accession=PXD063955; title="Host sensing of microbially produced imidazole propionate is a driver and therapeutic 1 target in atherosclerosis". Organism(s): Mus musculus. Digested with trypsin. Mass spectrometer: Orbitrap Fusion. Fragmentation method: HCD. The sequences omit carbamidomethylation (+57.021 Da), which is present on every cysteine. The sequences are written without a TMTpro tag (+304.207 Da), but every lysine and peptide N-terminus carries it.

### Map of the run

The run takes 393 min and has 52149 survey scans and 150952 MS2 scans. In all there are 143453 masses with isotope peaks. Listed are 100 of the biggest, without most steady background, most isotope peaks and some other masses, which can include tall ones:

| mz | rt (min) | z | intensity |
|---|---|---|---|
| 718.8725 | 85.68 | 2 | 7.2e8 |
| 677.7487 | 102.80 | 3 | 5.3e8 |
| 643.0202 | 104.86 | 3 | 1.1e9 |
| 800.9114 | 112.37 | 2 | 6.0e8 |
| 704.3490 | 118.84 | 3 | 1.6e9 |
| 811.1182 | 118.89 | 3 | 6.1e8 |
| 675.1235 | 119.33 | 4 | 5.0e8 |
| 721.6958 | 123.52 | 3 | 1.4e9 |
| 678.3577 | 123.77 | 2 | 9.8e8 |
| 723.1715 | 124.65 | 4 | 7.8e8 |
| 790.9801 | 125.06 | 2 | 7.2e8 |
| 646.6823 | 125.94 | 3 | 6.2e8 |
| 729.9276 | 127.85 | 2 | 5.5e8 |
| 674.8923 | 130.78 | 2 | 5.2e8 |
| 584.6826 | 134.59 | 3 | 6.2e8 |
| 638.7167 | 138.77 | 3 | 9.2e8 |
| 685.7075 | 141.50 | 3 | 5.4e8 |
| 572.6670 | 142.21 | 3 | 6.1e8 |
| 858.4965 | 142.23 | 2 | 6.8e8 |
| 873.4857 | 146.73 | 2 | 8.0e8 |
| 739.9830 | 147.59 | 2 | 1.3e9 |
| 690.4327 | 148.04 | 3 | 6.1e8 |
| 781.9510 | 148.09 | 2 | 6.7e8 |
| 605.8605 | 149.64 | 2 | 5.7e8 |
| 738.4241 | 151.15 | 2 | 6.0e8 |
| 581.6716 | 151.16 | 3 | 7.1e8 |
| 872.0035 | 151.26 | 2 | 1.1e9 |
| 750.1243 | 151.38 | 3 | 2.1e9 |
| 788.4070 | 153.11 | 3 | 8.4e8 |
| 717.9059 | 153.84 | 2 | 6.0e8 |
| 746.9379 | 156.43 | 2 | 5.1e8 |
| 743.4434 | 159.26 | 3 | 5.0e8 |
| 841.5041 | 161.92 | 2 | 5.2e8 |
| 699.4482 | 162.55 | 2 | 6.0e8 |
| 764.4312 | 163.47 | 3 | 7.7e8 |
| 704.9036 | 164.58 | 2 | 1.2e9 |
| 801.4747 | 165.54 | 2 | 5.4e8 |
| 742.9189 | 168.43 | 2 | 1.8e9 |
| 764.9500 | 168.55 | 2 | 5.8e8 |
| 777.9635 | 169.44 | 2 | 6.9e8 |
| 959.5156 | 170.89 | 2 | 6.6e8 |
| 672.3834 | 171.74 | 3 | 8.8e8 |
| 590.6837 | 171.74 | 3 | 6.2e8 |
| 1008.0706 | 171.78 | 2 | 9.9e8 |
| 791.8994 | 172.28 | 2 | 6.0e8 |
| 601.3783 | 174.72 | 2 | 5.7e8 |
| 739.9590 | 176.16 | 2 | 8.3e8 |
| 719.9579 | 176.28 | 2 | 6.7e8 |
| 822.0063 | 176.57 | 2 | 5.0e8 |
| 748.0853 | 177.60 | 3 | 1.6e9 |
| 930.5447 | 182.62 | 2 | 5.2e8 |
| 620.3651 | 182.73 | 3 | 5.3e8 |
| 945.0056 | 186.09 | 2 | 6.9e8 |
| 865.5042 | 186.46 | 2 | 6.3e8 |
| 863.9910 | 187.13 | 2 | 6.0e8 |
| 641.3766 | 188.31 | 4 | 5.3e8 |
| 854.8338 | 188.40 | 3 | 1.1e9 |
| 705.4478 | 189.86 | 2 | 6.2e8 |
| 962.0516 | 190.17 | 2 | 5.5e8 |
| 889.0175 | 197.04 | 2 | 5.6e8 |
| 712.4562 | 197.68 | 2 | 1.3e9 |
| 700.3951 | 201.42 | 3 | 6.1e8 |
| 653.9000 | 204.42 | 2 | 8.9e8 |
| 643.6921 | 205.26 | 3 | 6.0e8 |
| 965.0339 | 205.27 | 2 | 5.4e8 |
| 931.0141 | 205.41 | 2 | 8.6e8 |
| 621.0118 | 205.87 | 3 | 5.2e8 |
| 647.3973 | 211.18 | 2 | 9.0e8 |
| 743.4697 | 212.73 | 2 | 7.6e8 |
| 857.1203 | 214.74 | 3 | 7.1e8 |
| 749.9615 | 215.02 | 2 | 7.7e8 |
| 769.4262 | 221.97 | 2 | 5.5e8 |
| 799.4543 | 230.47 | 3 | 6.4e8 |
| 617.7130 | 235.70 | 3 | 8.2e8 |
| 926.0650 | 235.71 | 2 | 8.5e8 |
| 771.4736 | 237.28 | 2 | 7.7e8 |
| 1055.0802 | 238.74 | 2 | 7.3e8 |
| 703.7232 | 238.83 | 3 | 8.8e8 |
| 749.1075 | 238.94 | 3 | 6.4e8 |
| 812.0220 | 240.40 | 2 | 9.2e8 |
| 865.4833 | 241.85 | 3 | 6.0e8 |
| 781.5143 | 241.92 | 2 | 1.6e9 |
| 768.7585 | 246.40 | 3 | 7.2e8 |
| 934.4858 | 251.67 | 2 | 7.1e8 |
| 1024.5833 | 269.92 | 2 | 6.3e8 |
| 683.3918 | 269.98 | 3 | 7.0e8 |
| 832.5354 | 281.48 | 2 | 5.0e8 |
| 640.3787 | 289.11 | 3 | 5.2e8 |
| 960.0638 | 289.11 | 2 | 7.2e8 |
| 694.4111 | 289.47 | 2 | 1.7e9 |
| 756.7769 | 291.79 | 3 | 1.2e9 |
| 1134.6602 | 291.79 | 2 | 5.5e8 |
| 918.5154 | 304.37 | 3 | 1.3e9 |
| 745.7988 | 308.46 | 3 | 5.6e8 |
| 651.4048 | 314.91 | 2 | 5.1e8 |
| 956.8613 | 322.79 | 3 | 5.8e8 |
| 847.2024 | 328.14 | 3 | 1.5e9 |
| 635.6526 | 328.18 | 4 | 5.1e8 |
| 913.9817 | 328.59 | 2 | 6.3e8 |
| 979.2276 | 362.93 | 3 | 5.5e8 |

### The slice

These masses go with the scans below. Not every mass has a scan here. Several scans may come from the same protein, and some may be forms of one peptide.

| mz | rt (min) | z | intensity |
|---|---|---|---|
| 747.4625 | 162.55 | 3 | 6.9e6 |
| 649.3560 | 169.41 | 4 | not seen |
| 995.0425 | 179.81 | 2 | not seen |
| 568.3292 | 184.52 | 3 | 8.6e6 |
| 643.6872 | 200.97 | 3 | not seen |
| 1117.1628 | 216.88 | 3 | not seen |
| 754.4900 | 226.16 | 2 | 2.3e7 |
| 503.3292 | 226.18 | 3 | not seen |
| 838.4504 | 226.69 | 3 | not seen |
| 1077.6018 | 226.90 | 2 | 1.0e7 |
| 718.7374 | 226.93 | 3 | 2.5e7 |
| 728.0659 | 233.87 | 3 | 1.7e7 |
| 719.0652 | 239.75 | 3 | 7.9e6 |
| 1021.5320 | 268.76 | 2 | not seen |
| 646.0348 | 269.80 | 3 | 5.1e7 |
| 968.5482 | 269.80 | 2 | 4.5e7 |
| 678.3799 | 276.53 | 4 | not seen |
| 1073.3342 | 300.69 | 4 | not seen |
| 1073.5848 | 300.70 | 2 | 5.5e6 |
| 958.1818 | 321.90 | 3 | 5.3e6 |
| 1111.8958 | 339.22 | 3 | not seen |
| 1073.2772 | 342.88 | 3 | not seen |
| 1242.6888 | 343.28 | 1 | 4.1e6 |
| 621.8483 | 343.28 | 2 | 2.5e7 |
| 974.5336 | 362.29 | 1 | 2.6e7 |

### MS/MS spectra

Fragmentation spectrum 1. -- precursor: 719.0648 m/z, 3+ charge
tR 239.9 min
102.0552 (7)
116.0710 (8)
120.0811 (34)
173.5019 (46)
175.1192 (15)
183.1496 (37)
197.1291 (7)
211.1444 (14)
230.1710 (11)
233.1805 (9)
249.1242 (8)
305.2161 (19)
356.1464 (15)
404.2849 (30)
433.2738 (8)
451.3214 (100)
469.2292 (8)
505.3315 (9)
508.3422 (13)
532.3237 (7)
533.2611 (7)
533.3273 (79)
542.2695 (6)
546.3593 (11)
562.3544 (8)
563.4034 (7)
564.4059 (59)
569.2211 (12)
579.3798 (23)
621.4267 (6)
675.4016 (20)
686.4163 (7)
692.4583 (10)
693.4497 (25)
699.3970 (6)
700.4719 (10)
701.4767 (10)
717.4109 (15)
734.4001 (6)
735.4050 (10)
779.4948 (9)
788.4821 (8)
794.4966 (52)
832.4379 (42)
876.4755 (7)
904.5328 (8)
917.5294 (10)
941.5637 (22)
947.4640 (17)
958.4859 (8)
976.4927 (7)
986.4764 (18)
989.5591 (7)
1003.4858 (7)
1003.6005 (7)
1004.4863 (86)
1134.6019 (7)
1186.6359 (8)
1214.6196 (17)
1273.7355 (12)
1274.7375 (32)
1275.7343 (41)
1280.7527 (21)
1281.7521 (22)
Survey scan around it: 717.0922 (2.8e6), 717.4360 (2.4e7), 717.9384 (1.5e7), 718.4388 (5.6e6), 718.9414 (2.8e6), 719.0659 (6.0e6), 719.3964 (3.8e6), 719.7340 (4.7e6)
Ion assignments:
- 451.3214: y1
- 564.4059: y2
- 693.4497: y3
- 794.4966: y4
- 941.5637: y5
- 404.2849: b1
- 533.3273: b2
- 717.4109: b4
- 832.4379: b5
- 947.4640: b6
- 1004.4863: b7
- 1214.6196: b9
- 699.3970: b4-H2O
- 986.4764: b7-H2O
- 505.3315: a2
- 976.4927: a7
- 1186.6359: a9
- 183.1496: internal PL-CO
- 211.1444: internal PL
- 249.1242: internal FT
- 569.2211: internal PSDN[Deamidated]GP
- 102.0552: immonium E
- 120.0811: immonium F
- 305.2161: whole tag
Top hit: VEPSDN[Deamidated]GPLFTELK
Certainty: confident

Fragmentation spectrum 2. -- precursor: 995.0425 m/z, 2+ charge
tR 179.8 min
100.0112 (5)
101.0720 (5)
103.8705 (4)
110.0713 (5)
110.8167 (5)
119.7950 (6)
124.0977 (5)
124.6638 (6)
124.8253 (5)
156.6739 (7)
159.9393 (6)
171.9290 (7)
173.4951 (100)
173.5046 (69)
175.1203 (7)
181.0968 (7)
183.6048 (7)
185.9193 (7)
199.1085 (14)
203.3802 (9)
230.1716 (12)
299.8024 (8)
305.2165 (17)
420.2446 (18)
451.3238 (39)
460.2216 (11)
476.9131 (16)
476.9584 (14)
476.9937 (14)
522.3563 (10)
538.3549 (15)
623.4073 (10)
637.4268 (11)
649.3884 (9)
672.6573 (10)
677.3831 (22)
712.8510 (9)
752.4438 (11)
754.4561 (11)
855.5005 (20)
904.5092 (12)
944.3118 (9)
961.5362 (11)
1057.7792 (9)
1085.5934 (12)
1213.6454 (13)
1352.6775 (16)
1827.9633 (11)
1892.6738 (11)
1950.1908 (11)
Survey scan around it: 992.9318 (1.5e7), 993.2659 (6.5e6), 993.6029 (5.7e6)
Ion assignments:
- 451.3238: y1
- 538.3549: y2
- 637.4268: y3
- 752.4438: y4
- 1085.5934: y7
- 1213.6454: y8
- 420.2446: b1
- 677.3831: b4
- 904.5092: b6
- 961.5362: b7
- 1352.6775: b10
- 649.3884: a4
- 101.0720: immonium Q
- 305.2165: whole tag
Top hit: DLGSVQGFEDVSK
Certainty: confident

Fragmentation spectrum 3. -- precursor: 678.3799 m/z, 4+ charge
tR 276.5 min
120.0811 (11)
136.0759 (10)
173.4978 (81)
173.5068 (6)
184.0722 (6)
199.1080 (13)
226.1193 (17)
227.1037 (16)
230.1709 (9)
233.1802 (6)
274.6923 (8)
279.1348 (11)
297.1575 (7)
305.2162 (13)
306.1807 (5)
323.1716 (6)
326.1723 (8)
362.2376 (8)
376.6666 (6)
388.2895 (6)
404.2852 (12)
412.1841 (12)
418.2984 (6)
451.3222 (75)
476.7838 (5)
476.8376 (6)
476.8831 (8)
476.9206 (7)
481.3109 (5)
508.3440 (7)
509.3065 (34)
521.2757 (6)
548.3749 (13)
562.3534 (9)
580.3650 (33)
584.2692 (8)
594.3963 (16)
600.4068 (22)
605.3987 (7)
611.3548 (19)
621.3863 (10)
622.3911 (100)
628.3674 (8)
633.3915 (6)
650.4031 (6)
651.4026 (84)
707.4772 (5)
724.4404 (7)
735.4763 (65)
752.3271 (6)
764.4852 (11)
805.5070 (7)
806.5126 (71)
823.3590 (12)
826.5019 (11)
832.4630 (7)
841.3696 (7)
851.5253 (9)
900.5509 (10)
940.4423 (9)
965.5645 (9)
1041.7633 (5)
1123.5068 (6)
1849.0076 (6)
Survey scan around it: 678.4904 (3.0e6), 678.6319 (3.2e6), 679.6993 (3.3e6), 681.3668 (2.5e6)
Ion assignments:
- 451.3222: y1
- 611.3548: y2
- 306.1807: y2++
- 724.4404: y3
- 404.2852: b1
- 600.4068: b3
- 826.5019: b5
- 305.2162: whole tag
Top hit: VPVPEVLLQSEGATSSSICK selected as M+1
Certainty: likely

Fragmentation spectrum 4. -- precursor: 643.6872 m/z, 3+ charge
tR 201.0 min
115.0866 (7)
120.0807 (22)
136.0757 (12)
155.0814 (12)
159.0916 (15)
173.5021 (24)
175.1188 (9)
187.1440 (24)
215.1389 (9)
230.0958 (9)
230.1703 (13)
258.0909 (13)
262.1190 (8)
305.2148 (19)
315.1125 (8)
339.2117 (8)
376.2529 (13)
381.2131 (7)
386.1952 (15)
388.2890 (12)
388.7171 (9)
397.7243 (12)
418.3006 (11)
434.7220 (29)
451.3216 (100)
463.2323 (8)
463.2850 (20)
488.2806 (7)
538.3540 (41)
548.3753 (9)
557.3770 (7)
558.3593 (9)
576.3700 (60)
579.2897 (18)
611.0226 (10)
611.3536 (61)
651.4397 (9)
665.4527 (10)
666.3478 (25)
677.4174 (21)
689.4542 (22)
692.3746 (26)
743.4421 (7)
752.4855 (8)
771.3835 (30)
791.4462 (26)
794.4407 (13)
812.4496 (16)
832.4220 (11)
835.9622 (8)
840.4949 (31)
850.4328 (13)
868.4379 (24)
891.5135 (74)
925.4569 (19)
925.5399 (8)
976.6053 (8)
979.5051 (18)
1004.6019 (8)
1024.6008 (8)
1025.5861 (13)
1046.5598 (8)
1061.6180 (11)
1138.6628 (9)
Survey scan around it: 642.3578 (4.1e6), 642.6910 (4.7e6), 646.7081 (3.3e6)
Ion assignments:
- 451.3216: y1
- 611.3536: y2
- 771.3835: y3
- 386.1952: y3++
- 868.4379: y4
- 434.7220: y4++
- 925.4569: y5
- 463.2323: y5++
- 376.2529: b1
- 463.2850: b2
- 576.3700: b3
- 689.4542: b4
- 891.5135: b6
- 1004.6019: b7
- 1061.6180: b8
- 558.3593: b3-H2O
- 548.3753: a3
- 976.6053: a7
- 155.0814: internal GP
- 230.0958: internal PC-CO
- 258.0909: internal PC
- 315.1125: internal GPC
- 305.2148: whole tag
Top hit: ASLLSDLGPCCK
Certainty: confident

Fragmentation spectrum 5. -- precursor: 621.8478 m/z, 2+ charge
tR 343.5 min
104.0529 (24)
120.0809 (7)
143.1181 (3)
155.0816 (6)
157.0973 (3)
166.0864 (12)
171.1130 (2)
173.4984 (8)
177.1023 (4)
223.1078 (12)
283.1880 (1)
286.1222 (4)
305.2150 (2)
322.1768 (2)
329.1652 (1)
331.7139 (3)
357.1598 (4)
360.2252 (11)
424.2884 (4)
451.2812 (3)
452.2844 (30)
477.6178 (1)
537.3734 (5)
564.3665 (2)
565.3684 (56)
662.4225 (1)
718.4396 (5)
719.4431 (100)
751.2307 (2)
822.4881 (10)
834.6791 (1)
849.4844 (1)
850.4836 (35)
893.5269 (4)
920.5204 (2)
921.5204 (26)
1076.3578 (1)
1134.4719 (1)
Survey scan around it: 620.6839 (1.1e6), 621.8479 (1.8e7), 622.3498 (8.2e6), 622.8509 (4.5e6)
Ion assignments:
- 166.0864: y1
- 223.1078: y2
- 322.1768: y3
- 452.2844: b1
- 565.3684: b2
- 662.4225: b3
- 719.4431: b4
- 850.4836: b5
- 921.5204: b6
- 424.2884: a1
- 537.3734: a2
- 822.4881: a5
- 893.5269: a6
- 143.1181: internal AV-CO
- 155.0816: internal PG
- 157.0973: internal VG
- 171.1130: internal AV
- 286.1222: internal PGM
- 357.1598: internal PGMA
- 104.0529: immonium M
- 120.0809: immonium F
- 305.2150: whole tag
Top hit: FLPGMAVGF
Certainty: confident

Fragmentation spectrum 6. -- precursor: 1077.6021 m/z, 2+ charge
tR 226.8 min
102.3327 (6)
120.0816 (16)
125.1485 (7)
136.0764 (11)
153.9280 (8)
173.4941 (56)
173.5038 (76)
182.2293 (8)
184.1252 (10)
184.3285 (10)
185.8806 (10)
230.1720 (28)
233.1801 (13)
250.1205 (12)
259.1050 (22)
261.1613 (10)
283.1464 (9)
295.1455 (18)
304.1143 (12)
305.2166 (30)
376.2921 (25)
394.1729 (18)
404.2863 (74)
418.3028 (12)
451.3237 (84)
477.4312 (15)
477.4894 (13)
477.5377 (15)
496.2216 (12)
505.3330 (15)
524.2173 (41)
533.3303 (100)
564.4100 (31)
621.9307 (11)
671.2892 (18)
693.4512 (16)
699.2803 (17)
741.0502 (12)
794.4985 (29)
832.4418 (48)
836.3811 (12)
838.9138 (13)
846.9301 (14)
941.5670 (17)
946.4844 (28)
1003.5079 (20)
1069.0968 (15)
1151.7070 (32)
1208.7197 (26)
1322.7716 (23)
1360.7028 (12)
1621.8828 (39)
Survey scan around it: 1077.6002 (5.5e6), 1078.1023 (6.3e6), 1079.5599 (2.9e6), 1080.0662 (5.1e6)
Against scan 1, this peptide measures about 0.98 Da lighter. The peaks in common include that scan's b1, b2, b5, y1, y2, y3, y4 and y5. Moved by the same mass: scan 1's b6 to 946.4844, b7 to 1003.5079.
Ion assignments:
- 451.3237: y1
- 564.4100: y2
- 693.4512: y3
- 794.4985: y4
- 941.5670: y5
- 1151.7070: y7
- 1208.7197: y8
- 1322.7716: y9
- 1621.8828: y12
- 404.2863: b1
- 533.3303: b2
- 832.4418: b5
- 946.4844: b6
- 1003.5079: b7
- 1360.7028: b10
- 376.2921: a1
- 505.3330: a2
- 1069.0968: prec-NH3++
- 261.1613: internal LF
- 120.0816: immonium F
- 305.2166: whole tag
Top hit: VEPSDNGPLFTELK
Certainty: confident

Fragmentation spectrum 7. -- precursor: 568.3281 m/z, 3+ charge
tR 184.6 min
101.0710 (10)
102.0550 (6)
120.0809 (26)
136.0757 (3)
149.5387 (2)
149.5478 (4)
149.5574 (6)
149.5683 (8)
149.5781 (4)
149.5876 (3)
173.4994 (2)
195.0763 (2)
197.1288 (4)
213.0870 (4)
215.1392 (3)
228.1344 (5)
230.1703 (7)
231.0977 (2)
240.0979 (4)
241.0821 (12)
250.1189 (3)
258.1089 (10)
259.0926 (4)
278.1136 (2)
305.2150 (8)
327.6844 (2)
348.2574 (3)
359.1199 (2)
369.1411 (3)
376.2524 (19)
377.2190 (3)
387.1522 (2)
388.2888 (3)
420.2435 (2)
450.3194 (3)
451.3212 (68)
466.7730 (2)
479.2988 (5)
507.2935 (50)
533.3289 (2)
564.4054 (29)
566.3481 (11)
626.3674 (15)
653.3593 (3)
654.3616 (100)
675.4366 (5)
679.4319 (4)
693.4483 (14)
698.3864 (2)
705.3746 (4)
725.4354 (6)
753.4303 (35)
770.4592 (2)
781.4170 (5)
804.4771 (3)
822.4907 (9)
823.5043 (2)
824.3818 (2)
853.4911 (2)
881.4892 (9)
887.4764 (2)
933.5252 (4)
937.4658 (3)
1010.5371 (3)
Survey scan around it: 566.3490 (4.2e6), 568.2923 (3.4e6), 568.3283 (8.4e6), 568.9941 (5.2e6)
Ion assignments:
- 451.3212: y1
- 564.4054: y2
- 693.4483: y3
- 753.4303: b3
- 377.2190: b3++
- 1010.5371: b5
- 675.4366: y3-H2O
- 804.4771: y4-NH3
- 933.5252: y5-NH3
- 466.7730: y5-H2O++
- 725.4354: a3
- 369.1411: internal EEQ-H2O
- 387.1522: internal EEQ
- 101.0710: immonium Q
- 102.0550: immonium E
- 136.0757: immonium Y
- 305.2150: whole tag
Top hit: RYEEQELK
Certainty: unlikely
Other candidates: RYEQEELK [unlikely]
Two adjacent residues could be the other way round.

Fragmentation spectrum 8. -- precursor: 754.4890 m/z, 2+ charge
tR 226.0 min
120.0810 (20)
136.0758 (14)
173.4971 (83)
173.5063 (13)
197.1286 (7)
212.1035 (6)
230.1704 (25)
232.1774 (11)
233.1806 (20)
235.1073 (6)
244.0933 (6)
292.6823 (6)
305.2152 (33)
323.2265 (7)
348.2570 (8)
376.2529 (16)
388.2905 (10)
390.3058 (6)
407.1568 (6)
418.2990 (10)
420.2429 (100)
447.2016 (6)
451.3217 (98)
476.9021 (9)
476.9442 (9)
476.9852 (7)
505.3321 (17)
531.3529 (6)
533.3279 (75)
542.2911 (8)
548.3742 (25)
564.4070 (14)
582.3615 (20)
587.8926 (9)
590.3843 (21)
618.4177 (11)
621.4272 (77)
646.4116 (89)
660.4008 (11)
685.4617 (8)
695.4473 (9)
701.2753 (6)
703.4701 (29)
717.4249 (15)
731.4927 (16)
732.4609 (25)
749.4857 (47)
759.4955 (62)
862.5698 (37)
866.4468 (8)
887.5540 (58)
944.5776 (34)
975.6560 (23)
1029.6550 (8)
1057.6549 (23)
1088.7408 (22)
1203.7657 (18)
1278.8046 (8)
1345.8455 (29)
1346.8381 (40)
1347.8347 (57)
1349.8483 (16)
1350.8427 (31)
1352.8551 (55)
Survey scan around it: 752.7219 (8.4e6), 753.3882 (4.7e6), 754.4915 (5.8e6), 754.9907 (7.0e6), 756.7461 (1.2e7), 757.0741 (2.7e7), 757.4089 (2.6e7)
Ion assignments:
- 451.3217: y1
- 564.4070: y2
- 621.4272: y3
- 749.4857: y4
- 862.5698: y5
- 975.6560: y6
- 1088.7408: y7
- 420.2429: b1
- 533.3279: b2
- 646.4116: b3
- 759.4955: b4
- 887.5540: b5
- 944.5776: b6
- 1057.6549: b7
- 732.4609: y4-NH3
- 505.3321: a2
- 618.4177: a3
- 305.2152: whole tag
Top hit: DILLQGLK
Certainty: confident

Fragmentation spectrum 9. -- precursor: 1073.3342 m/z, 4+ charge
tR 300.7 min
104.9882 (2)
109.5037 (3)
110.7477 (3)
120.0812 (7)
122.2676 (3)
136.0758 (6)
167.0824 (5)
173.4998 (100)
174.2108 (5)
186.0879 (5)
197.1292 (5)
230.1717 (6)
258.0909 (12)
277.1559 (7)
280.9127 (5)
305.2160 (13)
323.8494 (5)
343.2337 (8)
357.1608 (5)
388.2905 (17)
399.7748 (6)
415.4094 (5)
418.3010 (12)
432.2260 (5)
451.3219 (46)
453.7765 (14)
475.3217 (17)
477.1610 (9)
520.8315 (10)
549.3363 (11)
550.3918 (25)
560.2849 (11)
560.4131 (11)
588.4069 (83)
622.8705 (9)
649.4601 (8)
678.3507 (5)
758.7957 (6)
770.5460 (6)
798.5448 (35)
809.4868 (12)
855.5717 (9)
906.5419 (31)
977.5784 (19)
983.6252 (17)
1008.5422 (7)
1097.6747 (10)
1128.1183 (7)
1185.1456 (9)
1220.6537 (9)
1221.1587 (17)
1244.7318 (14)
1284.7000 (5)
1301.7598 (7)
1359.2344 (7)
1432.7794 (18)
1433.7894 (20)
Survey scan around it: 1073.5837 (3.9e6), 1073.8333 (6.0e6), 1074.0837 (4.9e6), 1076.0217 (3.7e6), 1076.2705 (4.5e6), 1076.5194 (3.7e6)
Ion assignments:
- 451.3219: y1
- 550.3918: y2
- 649.4601: y3
- 809.4868: y4
- 906.5419: y5
- 453.7765: y5++
- 977.5784: y6
- 1432.7794: y11
- 1185.1456: y17++
- 1220.6537: y18++
- 418.3010: b1
- 475.3217: b2
- 588.4069: b3
- 798.5448: b5
- 855.5717: b6
- 983.6252: b7
- 1097.6747: b9
- 1244.7318: b10
- 1301.7598: b11
- 560.4131: a3
- 770.5460: a5
- 186.0879: internal GQ
- 197.1292: internal PV
- 258.0909: internal PC
- 277.1559: internal IY
- 357.1608: internal PCV
- 120.0812: immonium F
- 136.0758: immonium Y
- 305.2160: whole tag
- 1221.1587: y18++ M+1
- 1433.7894: y11 M+1
Top hit: LGLPIGQGGFGCIYLADTNSSKPVGSDAPCVVK
Certainty: confident

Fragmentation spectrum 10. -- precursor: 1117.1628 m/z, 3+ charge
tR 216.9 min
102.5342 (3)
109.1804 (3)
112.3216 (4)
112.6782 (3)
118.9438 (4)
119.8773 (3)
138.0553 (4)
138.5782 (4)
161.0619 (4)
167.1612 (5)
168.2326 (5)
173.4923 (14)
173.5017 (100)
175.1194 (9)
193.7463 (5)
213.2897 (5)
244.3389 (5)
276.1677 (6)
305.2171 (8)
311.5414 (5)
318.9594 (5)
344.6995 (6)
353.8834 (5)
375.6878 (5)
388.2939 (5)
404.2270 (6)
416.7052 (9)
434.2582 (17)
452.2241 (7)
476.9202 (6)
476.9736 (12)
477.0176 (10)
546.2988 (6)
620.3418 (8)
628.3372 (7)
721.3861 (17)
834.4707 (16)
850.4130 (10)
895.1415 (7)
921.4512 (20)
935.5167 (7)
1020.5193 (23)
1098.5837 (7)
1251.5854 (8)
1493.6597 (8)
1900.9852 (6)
Ion assignments:
- 175.1194: y1
- 276.1677: y2
- 404.2270: y3
- 546.2988: y5
- 1493.6597: y13
- 434.2582: b1
- 850.4130: b5
- 921.4512: b6
- 1020.5193: b7
- 1251.5854: b9
- 305.2171: whole tag
Top hit: EAEESAVCAVEDMECSDTQVQEAAQTR selected as M+2
Certainty: probable

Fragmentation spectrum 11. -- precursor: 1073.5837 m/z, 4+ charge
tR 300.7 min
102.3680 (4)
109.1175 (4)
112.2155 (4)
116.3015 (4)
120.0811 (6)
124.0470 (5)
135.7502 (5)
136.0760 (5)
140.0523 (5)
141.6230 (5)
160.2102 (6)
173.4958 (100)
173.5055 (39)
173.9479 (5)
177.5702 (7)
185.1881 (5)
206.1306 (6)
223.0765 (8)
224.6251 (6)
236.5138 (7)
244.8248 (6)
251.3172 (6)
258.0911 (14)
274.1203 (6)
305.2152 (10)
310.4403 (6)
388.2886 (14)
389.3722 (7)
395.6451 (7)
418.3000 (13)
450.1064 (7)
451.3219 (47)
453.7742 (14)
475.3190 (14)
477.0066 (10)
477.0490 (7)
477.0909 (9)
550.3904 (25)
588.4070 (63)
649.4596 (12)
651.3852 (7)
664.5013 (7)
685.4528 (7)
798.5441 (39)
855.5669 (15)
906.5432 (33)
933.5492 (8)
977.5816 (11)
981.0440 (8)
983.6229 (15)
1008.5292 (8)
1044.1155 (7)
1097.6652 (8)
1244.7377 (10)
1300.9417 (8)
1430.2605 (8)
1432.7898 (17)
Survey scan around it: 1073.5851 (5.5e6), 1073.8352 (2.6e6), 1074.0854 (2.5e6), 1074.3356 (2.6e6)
Ion assignments:
- 451.3219: y1
- 550.3904: y2
- 649.4596: y3
- 906.5432: y5
- 453.7742: y5++
- 977.5816: y6
- 1432.7898: y11
- 651.3852: y13+++
- 418.3000: b1
- 475.3190: b2
- 588.4070: b3
- 685.4528: b4
- 798.5441: b5
- 855.5669: b6
- 983.6229: b7
- 1097.6652: b9
- 1244.7377: b10
- 258.0911: internal PC
- 120.0811: immonium F
- 136.0760: immonium Y
- 305.2152: whole tag
Top hit: LGLPIGQGGFGCIYLADTNSSKPVGSDAPCVVK selected as M+1
Certainty: likely
Other candidates: LGLPIGQGGFGCIYLADTN[Deamidated]SSKPVGSDAPCVVK [unlikely]
Either deamidation, or the instrument picked a heavier isotope.

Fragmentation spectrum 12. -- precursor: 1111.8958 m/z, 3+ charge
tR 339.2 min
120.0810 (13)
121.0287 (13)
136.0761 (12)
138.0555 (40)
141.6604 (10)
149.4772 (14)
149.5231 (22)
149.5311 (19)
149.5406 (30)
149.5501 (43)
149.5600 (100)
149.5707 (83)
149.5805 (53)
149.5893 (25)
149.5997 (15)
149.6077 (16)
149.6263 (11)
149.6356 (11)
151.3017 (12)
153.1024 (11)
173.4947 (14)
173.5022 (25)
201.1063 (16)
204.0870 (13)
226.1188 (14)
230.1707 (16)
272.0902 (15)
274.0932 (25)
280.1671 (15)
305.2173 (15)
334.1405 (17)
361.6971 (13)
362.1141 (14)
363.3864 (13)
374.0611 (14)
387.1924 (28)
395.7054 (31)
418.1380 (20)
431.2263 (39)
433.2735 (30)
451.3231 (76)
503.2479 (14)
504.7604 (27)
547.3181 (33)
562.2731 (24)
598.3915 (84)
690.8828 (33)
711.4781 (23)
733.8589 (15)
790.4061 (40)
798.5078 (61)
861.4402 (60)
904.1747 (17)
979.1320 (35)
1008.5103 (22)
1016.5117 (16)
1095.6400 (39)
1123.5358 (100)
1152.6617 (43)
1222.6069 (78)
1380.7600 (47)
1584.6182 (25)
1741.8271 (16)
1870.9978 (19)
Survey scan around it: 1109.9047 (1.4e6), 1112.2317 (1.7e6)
Ion assignments:
- 451.3231: y1
- 598.3915: y2
- 711.4781: y3
- 798.5078: y4
- 1095.6400: y7
- 1152.6617: y8
- 1380.7600: y10
- 690.8828: y10++
- 433.2735: b1
- 547.3181: b2
- 790.4061: b4
- 861.4402: b5
- 1008.5103: b6
- 1123.5358: b7
- 1222.6069: b8
- 226.1188: internal GPA
- 334.1405: internal DAF
- 120.0810: immonium F
- 305.2173: whole tag
Top hit: QNQDAFDVIITDSSDPMGPAESLFK
Certainty: confident

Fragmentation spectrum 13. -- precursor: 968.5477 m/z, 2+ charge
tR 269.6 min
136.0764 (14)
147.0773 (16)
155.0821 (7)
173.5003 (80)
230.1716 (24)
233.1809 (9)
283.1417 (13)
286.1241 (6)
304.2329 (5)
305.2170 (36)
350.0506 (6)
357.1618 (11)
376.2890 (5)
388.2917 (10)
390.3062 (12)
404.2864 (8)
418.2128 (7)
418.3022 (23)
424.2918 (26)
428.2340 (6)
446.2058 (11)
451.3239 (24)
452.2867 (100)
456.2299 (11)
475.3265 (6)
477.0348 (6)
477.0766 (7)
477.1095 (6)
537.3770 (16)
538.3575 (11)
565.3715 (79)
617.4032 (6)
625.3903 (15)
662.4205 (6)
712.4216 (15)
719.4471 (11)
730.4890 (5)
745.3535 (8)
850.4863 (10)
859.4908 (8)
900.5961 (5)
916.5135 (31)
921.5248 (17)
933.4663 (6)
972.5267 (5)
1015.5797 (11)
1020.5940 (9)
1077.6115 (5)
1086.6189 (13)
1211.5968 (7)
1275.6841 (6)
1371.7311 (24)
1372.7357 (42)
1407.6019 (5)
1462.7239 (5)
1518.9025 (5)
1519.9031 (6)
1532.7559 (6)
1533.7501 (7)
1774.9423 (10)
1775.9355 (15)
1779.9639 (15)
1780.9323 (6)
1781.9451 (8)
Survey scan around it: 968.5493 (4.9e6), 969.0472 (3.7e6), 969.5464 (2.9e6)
Relative to scan 5, this peptide measures about 693.40 Da heavier. Shared peaks include that scan's b1, b2, b3, b4, b5 and b6. Moved by the same mass: that scan's y1 to 859.4908 (y5 here), y2 to 916.5135 (y6 here), y3 to 1015.5797 (y7 here).
Ion assignments:
- 451.3239: y1
- 538.3575: y2
- 625.3903: y3
- 712.4216: y4
- 859.4908: y5
- 916.5135: y6
- 1015.5797: y7
- 1086.6189: y8
- 1371.7311: y11
- 452.2867: b1
- 565.3715: b2
- 662.4205: b3
- 719.4471: b4
- 850.4863: b5
- 921.5248: b6
- 1020.5940: b7
- 1077.6115: b8
- 424.2918: a1
- 537.3770: a2
- 155.0821: internal PG
- 286.1241: internal PGM
- 357.1618: internal PGMA
- 456.2299: internal PGMAV
- 305.2170: whole tag
Top hit: FLPGMAVGFSSSK
Certainty: confident

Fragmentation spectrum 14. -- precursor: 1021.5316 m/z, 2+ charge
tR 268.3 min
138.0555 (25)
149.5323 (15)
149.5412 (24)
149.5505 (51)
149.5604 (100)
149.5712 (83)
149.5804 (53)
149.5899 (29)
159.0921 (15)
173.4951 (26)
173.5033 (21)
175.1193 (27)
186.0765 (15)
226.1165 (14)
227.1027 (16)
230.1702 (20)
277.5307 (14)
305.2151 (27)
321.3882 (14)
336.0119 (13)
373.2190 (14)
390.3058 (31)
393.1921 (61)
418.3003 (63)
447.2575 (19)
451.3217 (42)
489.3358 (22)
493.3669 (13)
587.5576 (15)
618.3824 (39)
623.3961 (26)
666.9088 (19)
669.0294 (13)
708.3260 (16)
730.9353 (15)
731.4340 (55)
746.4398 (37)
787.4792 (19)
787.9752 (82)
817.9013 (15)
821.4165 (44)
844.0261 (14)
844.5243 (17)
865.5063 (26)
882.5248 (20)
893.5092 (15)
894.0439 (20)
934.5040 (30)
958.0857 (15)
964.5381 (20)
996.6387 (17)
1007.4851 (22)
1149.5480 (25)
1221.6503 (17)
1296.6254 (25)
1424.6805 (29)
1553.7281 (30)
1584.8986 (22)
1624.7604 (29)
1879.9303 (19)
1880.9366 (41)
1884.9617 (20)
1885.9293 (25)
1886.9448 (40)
Ion assignments:
- 175.1193: y1
- 393.1921: y3
- 821.4165: y7
- 1007.4851: y9
- 1149.5480: y11
- 1296.6254: y12
- 1424.6805: y13
- 1553.7281: y14
- 1624.7604: y15
- 418.3003: b1
- 489.3358: b2
- 618.3824: b3
- 746.4398: b4
- 893.5092: b5
- 964.5381: b6
- 1221.6503: b9
- 390.3058: a1
- 865.5063: a5
- 305.2151: whole tag
Top hit: LAEQFAAGEVLTDMSR
Certainty: confident

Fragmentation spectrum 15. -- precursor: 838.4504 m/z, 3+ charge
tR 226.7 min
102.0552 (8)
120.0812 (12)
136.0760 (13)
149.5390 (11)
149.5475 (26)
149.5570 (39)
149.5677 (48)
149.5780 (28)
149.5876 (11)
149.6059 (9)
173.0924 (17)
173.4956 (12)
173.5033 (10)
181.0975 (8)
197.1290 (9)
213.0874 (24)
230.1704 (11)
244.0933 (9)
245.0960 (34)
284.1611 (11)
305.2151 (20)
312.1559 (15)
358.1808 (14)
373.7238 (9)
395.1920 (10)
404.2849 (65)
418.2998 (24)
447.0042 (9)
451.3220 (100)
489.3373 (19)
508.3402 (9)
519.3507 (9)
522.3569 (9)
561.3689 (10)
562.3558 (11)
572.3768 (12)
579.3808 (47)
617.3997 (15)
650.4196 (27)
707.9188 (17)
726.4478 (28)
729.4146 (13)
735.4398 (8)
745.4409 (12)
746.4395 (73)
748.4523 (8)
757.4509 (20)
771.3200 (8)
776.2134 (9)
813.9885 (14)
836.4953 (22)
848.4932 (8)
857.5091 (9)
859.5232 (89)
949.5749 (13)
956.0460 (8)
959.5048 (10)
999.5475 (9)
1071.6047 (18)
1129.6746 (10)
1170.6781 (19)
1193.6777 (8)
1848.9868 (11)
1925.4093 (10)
Ion assignments:
- 451.3220: y1
- 579.3808: y2
- 726.4478: y3
- 999.5475: y6
- 418.2998: b1
- 489.3373: b2
- 617.3997: b3
- 746.4395: b4
- 859.5232: b5
- 1071.6047: b7
- 1170.6781: b8
- 561.3689: y2-H2O
- 562.3558: y2-NH3
- 729.4146: b4-NH3
- 312.1559: internal PDV
- 102.0552: immonium E
- 120.0812: immonium F
- 305.2151: whole tag
Top hit: LAQELPDVTNEDSAFQK
Certainty: confident

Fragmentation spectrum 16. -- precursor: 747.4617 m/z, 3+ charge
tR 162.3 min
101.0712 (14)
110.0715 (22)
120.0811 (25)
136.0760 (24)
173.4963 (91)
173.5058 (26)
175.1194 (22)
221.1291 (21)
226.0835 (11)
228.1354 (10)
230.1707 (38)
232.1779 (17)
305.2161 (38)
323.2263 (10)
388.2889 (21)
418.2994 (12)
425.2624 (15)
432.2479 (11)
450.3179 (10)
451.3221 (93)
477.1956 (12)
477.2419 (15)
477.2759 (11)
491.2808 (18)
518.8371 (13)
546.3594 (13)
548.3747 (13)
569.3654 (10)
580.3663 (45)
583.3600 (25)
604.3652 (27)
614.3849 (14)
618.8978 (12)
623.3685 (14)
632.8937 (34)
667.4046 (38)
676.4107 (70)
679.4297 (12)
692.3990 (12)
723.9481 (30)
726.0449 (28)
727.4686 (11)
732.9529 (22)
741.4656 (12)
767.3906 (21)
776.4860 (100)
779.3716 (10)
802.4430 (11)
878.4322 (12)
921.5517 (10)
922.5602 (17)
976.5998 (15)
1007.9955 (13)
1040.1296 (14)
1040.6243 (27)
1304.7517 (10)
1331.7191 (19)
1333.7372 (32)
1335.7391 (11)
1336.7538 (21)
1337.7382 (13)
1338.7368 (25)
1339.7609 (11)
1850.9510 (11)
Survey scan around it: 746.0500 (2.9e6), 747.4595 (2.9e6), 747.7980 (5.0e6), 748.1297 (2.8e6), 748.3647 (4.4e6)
Ion assignments:
- 451.3221: y1
- 580.3663: y2
- 679.4297: y3
- 776.4860: y4
- 976.5998: y6
- 518.8371: b4++
- 583.3600: b5++
- 632.8937: b6++
- 676.4107: b7++
- 732.9529: b8++
- 667.4046: b7-H2O++
- 723.9481: b8-H2O++
- 741.4656: prec-H2O+++
- 305.2161: whole tag
Top hit: GKIEEVSLPVEK
Certainty: confident

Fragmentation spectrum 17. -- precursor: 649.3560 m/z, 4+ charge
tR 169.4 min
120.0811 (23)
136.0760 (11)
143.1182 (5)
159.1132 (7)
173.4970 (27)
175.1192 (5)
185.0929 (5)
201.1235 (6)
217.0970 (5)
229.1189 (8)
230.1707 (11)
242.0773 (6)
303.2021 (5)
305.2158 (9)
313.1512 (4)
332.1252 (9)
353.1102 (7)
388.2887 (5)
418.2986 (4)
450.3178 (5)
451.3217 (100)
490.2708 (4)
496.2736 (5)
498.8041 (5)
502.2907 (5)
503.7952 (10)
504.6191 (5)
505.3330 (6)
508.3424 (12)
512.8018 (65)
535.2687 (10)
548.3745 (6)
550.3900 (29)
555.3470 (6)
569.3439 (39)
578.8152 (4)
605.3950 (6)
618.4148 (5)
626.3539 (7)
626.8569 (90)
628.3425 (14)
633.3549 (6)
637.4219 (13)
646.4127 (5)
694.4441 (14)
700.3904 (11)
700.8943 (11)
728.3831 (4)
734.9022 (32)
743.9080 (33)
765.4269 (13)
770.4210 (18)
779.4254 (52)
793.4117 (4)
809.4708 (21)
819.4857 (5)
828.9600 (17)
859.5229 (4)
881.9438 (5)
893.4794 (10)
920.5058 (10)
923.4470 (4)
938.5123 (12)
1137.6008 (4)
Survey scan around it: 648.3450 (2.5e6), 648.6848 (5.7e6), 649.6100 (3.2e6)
Ion assignments:
- 451.3217: y1
- 550.3900: y2
- 637.4219: y3
- 694.4441: y4
- 809.4708: y5
- 938.5123: y6
- 535.2687: b2
- 512.8018: b4++
- 569.3439: b5++
- 626.8569: b6++
- 700.3904: b7++
- 743.9080: b8++
- 779.4254: b9++
- 828.9600: b10++
- 893.4794: b11++
- 920.5058: y6-H2O
- 503.7952: b4-H2O++
- 734.9022: b8-H2O++
- 770.4210: b9-H2O++
- 201.1235: internal LD-CO
- 229.1189: internal LD
- 120.0811: immonium F
- 305.2158: whole tag
- 700.8943: b7++ M+1
Top hit: DDGKLDFSAVEN[Deamidated]GSVK
Certainty: confident

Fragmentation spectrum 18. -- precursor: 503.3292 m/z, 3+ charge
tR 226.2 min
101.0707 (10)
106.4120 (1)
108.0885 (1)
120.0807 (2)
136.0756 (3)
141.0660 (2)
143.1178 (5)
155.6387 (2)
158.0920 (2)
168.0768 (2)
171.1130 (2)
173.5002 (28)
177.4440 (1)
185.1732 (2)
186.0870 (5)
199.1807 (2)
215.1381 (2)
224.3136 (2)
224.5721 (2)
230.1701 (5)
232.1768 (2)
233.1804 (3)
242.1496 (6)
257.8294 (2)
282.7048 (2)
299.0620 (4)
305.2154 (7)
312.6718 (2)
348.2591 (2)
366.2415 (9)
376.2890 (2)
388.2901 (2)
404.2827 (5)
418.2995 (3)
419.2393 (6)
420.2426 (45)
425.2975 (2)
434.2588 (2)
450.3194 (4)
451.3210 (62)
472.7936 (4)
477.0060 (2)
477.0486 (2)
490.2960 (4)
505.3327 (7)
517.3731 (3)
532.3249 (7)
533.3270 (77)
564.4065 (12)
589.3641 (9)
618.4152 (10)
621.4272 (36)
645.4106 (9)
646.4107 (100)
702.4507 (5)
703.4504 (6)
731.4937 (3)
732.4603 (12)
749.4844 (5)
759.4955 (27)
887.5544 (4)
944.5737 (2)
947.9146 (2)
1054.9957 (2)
The same neutral mass as scan 8, at another charge and at about the same time. Recurring here: that scan's b3, b4, b5, b6, y1, y2, y3 and y4.
Ion assignments:
- 451.3210: y1
- 564.4065: y2
- 282.7048: y2++
- 621.4272: y3
- 749.4844: y4
- 420.2426: b1
- 533.3270: b2
- 646.4107: b3
- 759.4955: b4
- 887.5544: b5
- 944.5737: b6
- 732.4603: y4-NH3
- 505.3327: a2
- 618.4152: a3
- 143.1178: internal GL-CO
- 158.0920: internal QG-CO
- 171.1130: internal GL
- 186.0870: internal QG
- 242.1496: internal LQ
- 101.0707: immonium Q
- 305.2154: whole tag
Top hit: DILLQGLK
Certainty: confident

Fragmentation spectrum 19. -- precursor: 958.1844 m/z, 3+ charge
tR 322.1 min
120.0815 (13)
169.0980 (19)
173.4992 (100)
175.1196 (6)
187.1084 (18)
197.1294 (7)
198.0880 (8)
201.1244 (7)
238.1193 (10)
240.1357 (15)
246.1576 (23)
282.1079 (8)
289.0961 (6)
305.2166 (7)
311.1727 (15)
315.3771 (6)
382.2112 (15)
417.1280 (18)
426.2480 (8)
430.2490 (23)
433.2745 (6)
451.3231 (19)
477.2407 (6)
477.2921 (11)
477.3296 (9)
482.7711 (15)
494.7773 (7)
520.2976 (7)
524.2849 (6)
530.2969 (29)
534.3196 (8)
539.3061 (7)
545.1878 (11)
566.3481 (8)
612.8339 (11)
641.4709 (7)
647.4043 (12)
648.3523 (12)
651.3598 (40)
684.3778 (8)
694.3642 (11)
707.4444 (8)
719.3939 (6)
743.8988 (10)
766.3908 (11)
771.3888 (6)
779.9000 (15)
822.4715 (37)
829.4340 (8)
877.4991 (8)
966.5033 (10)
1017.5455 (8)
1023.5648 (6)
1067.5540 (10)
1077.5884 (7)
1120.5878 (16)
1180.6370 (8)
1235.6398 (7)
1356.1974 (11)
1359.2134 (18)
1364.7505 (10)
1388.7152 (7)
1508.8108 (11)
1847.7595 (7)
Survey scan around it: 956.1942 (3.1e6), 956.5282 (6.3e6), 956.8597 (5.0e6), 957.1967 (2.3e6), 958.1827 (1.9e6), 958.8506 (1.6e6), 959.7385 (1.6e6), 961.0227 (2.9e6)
Ion assignments:
- 175.1196: y1
- 426.2480: y4
- 651.3598: y6
- 766.3908: y7
- 966.5033: y9
- 1067.5540: y10
- 1180.6370: y11
- 1508.8108: y14
- 433.2745: b1
- 534.3196: b2
- 647.4043: b3
- 877.4991: b5
- 1120.5878: b8-H2O
- 305.2166: whole tag
Top hit: QTITESSSLLLSQLTSLDPQGPPR
Certainty: probable

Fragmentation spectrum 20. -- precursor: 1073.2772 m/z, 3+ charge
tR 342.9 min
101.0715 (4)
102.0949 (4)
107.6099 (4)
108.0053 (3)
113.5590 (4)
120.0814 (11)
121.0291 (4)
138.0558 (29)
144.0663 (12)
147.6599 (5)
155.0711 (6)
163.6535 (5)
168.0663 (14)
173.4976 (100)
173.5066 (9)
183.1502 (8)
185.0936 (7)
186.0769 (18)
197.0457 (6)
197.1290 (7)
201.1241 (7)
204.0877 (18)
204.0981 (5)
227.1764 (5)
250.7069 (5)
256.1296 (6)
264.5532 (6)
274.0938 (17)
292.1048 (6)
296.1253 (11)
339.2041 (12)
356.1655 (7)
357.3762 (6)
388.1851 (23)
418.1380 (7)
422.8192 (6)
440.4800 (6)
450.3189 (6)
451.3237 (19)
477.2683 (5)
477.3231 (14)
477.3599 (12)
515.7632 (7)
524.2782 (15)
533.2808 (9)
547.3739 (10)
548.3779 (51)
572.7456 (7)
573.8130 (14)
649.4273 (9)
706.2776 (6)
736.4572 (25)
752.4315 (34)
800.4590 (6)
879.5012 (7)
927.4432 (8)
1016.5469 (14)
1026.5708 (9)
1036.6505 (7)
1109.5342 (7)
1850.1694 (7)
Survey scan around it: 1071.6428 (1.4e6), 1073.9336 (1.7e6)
Ion assignments: no assignments
Top hit: unknown

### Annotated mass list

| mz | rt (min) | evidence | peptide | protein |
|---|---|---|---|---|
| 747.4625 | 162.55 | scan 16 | GKIEEVSLPVEK | Prmt3 |
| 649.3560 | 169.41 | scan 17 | DDGKLDFSAVEN[Deamidated]GSVK | Vrk1 |
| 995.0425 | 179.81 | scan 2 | DLGSVQGFEDVSK | Zc3h13 |
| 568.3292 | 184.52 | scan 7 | RYEEQELK (only a guess) | Zc3h13, if the peptide is right |
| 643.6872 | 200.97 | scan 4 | ASLLSDLGPCCK | Zc3h13 |
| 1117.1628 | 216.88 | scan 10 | EAEESAVCAVEDMECSDTQVQEAAQTR selected as M+2 | Vrk1 |
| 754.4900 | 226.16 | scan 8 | DILLQGLK | Vrk1 |
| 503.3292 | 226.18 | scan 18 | DILLQGLK | Vrk1 |
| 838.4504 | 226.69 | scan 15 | LAQELPDVTNEDSAFQK | Rmdn3 |
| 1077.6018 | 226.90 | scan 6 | VEPSDNGPLFTELK | Vrk1 |
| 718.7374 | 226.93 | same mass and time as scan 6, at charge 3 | VEPSDNGPLFTELK | Vrk1 |
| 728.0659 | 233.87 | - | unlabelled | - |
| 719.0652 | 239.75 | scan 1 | VEPSDN[Deamidated]GPLFTELK | Vrk1 |
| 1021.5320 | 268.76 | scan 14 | LAEQFAAGEVLTDMSR | Vrk1 |
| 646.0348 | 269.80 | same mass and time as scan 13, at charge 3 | FLPGMAVGFSSSK | Srm |
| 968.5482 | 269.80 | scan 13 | FLPGMAVGFSSSK | Srm |
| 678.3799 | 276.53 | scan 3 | VPVPEVLLQSEGATSSSICK selected as M+1 (uncertain) | Ints1, if the peptide is right |
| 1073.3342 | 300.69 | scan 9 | LGLPIGQGGFGCIYLADTNSSKPVGSDAPCVVK | Vrk1 |
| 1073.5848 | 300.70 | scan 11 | LGLPIGQGGFGCIYLADTNSSKPVGSDAPCVVK selected as M+1 (uncertain) | Vrk1 |
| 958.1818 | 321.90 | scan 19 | QTITESSSLLLSQLTSLDPQGPPR | Ints1 |
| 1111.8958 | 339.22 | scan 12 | QNQDAFDVIITDSSDPMGPAESLFK | Srm |
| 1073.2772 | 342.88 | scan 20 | unlabelled | - |
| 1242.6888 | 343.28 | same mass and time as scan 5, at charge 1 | FLPGMAVGF | Srm |
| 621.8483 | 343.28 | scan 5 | FLPGMAVGF | Srm |
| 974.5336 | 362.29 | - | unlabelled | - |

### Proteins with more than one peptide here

- Scans 1, 6, 8, 9, 10, 11, 14, 17 and 18: 6 peptides of Serine/threonine-protein kinase VRK1 (Vrk1, Q80X41). These scans cover residues 19-34, 39-85, 322-329, 335-350 and 361-387 of its 440 residues.
- Scans 2 and 4: 2 peptides of Zinc finger CCCH domain-containing protein 13 (Zc3h13, E9Q784). These scans cover residues 1481-1493 and 1643-1654 of its 1729 residues. Scan 7 may belong here too.
- Scans 5, 12 and 13: 3 peptides of Spermidine synthase (Srm, Q64674). These scans cover residues 136-148 and 162-186 of its 302 residues.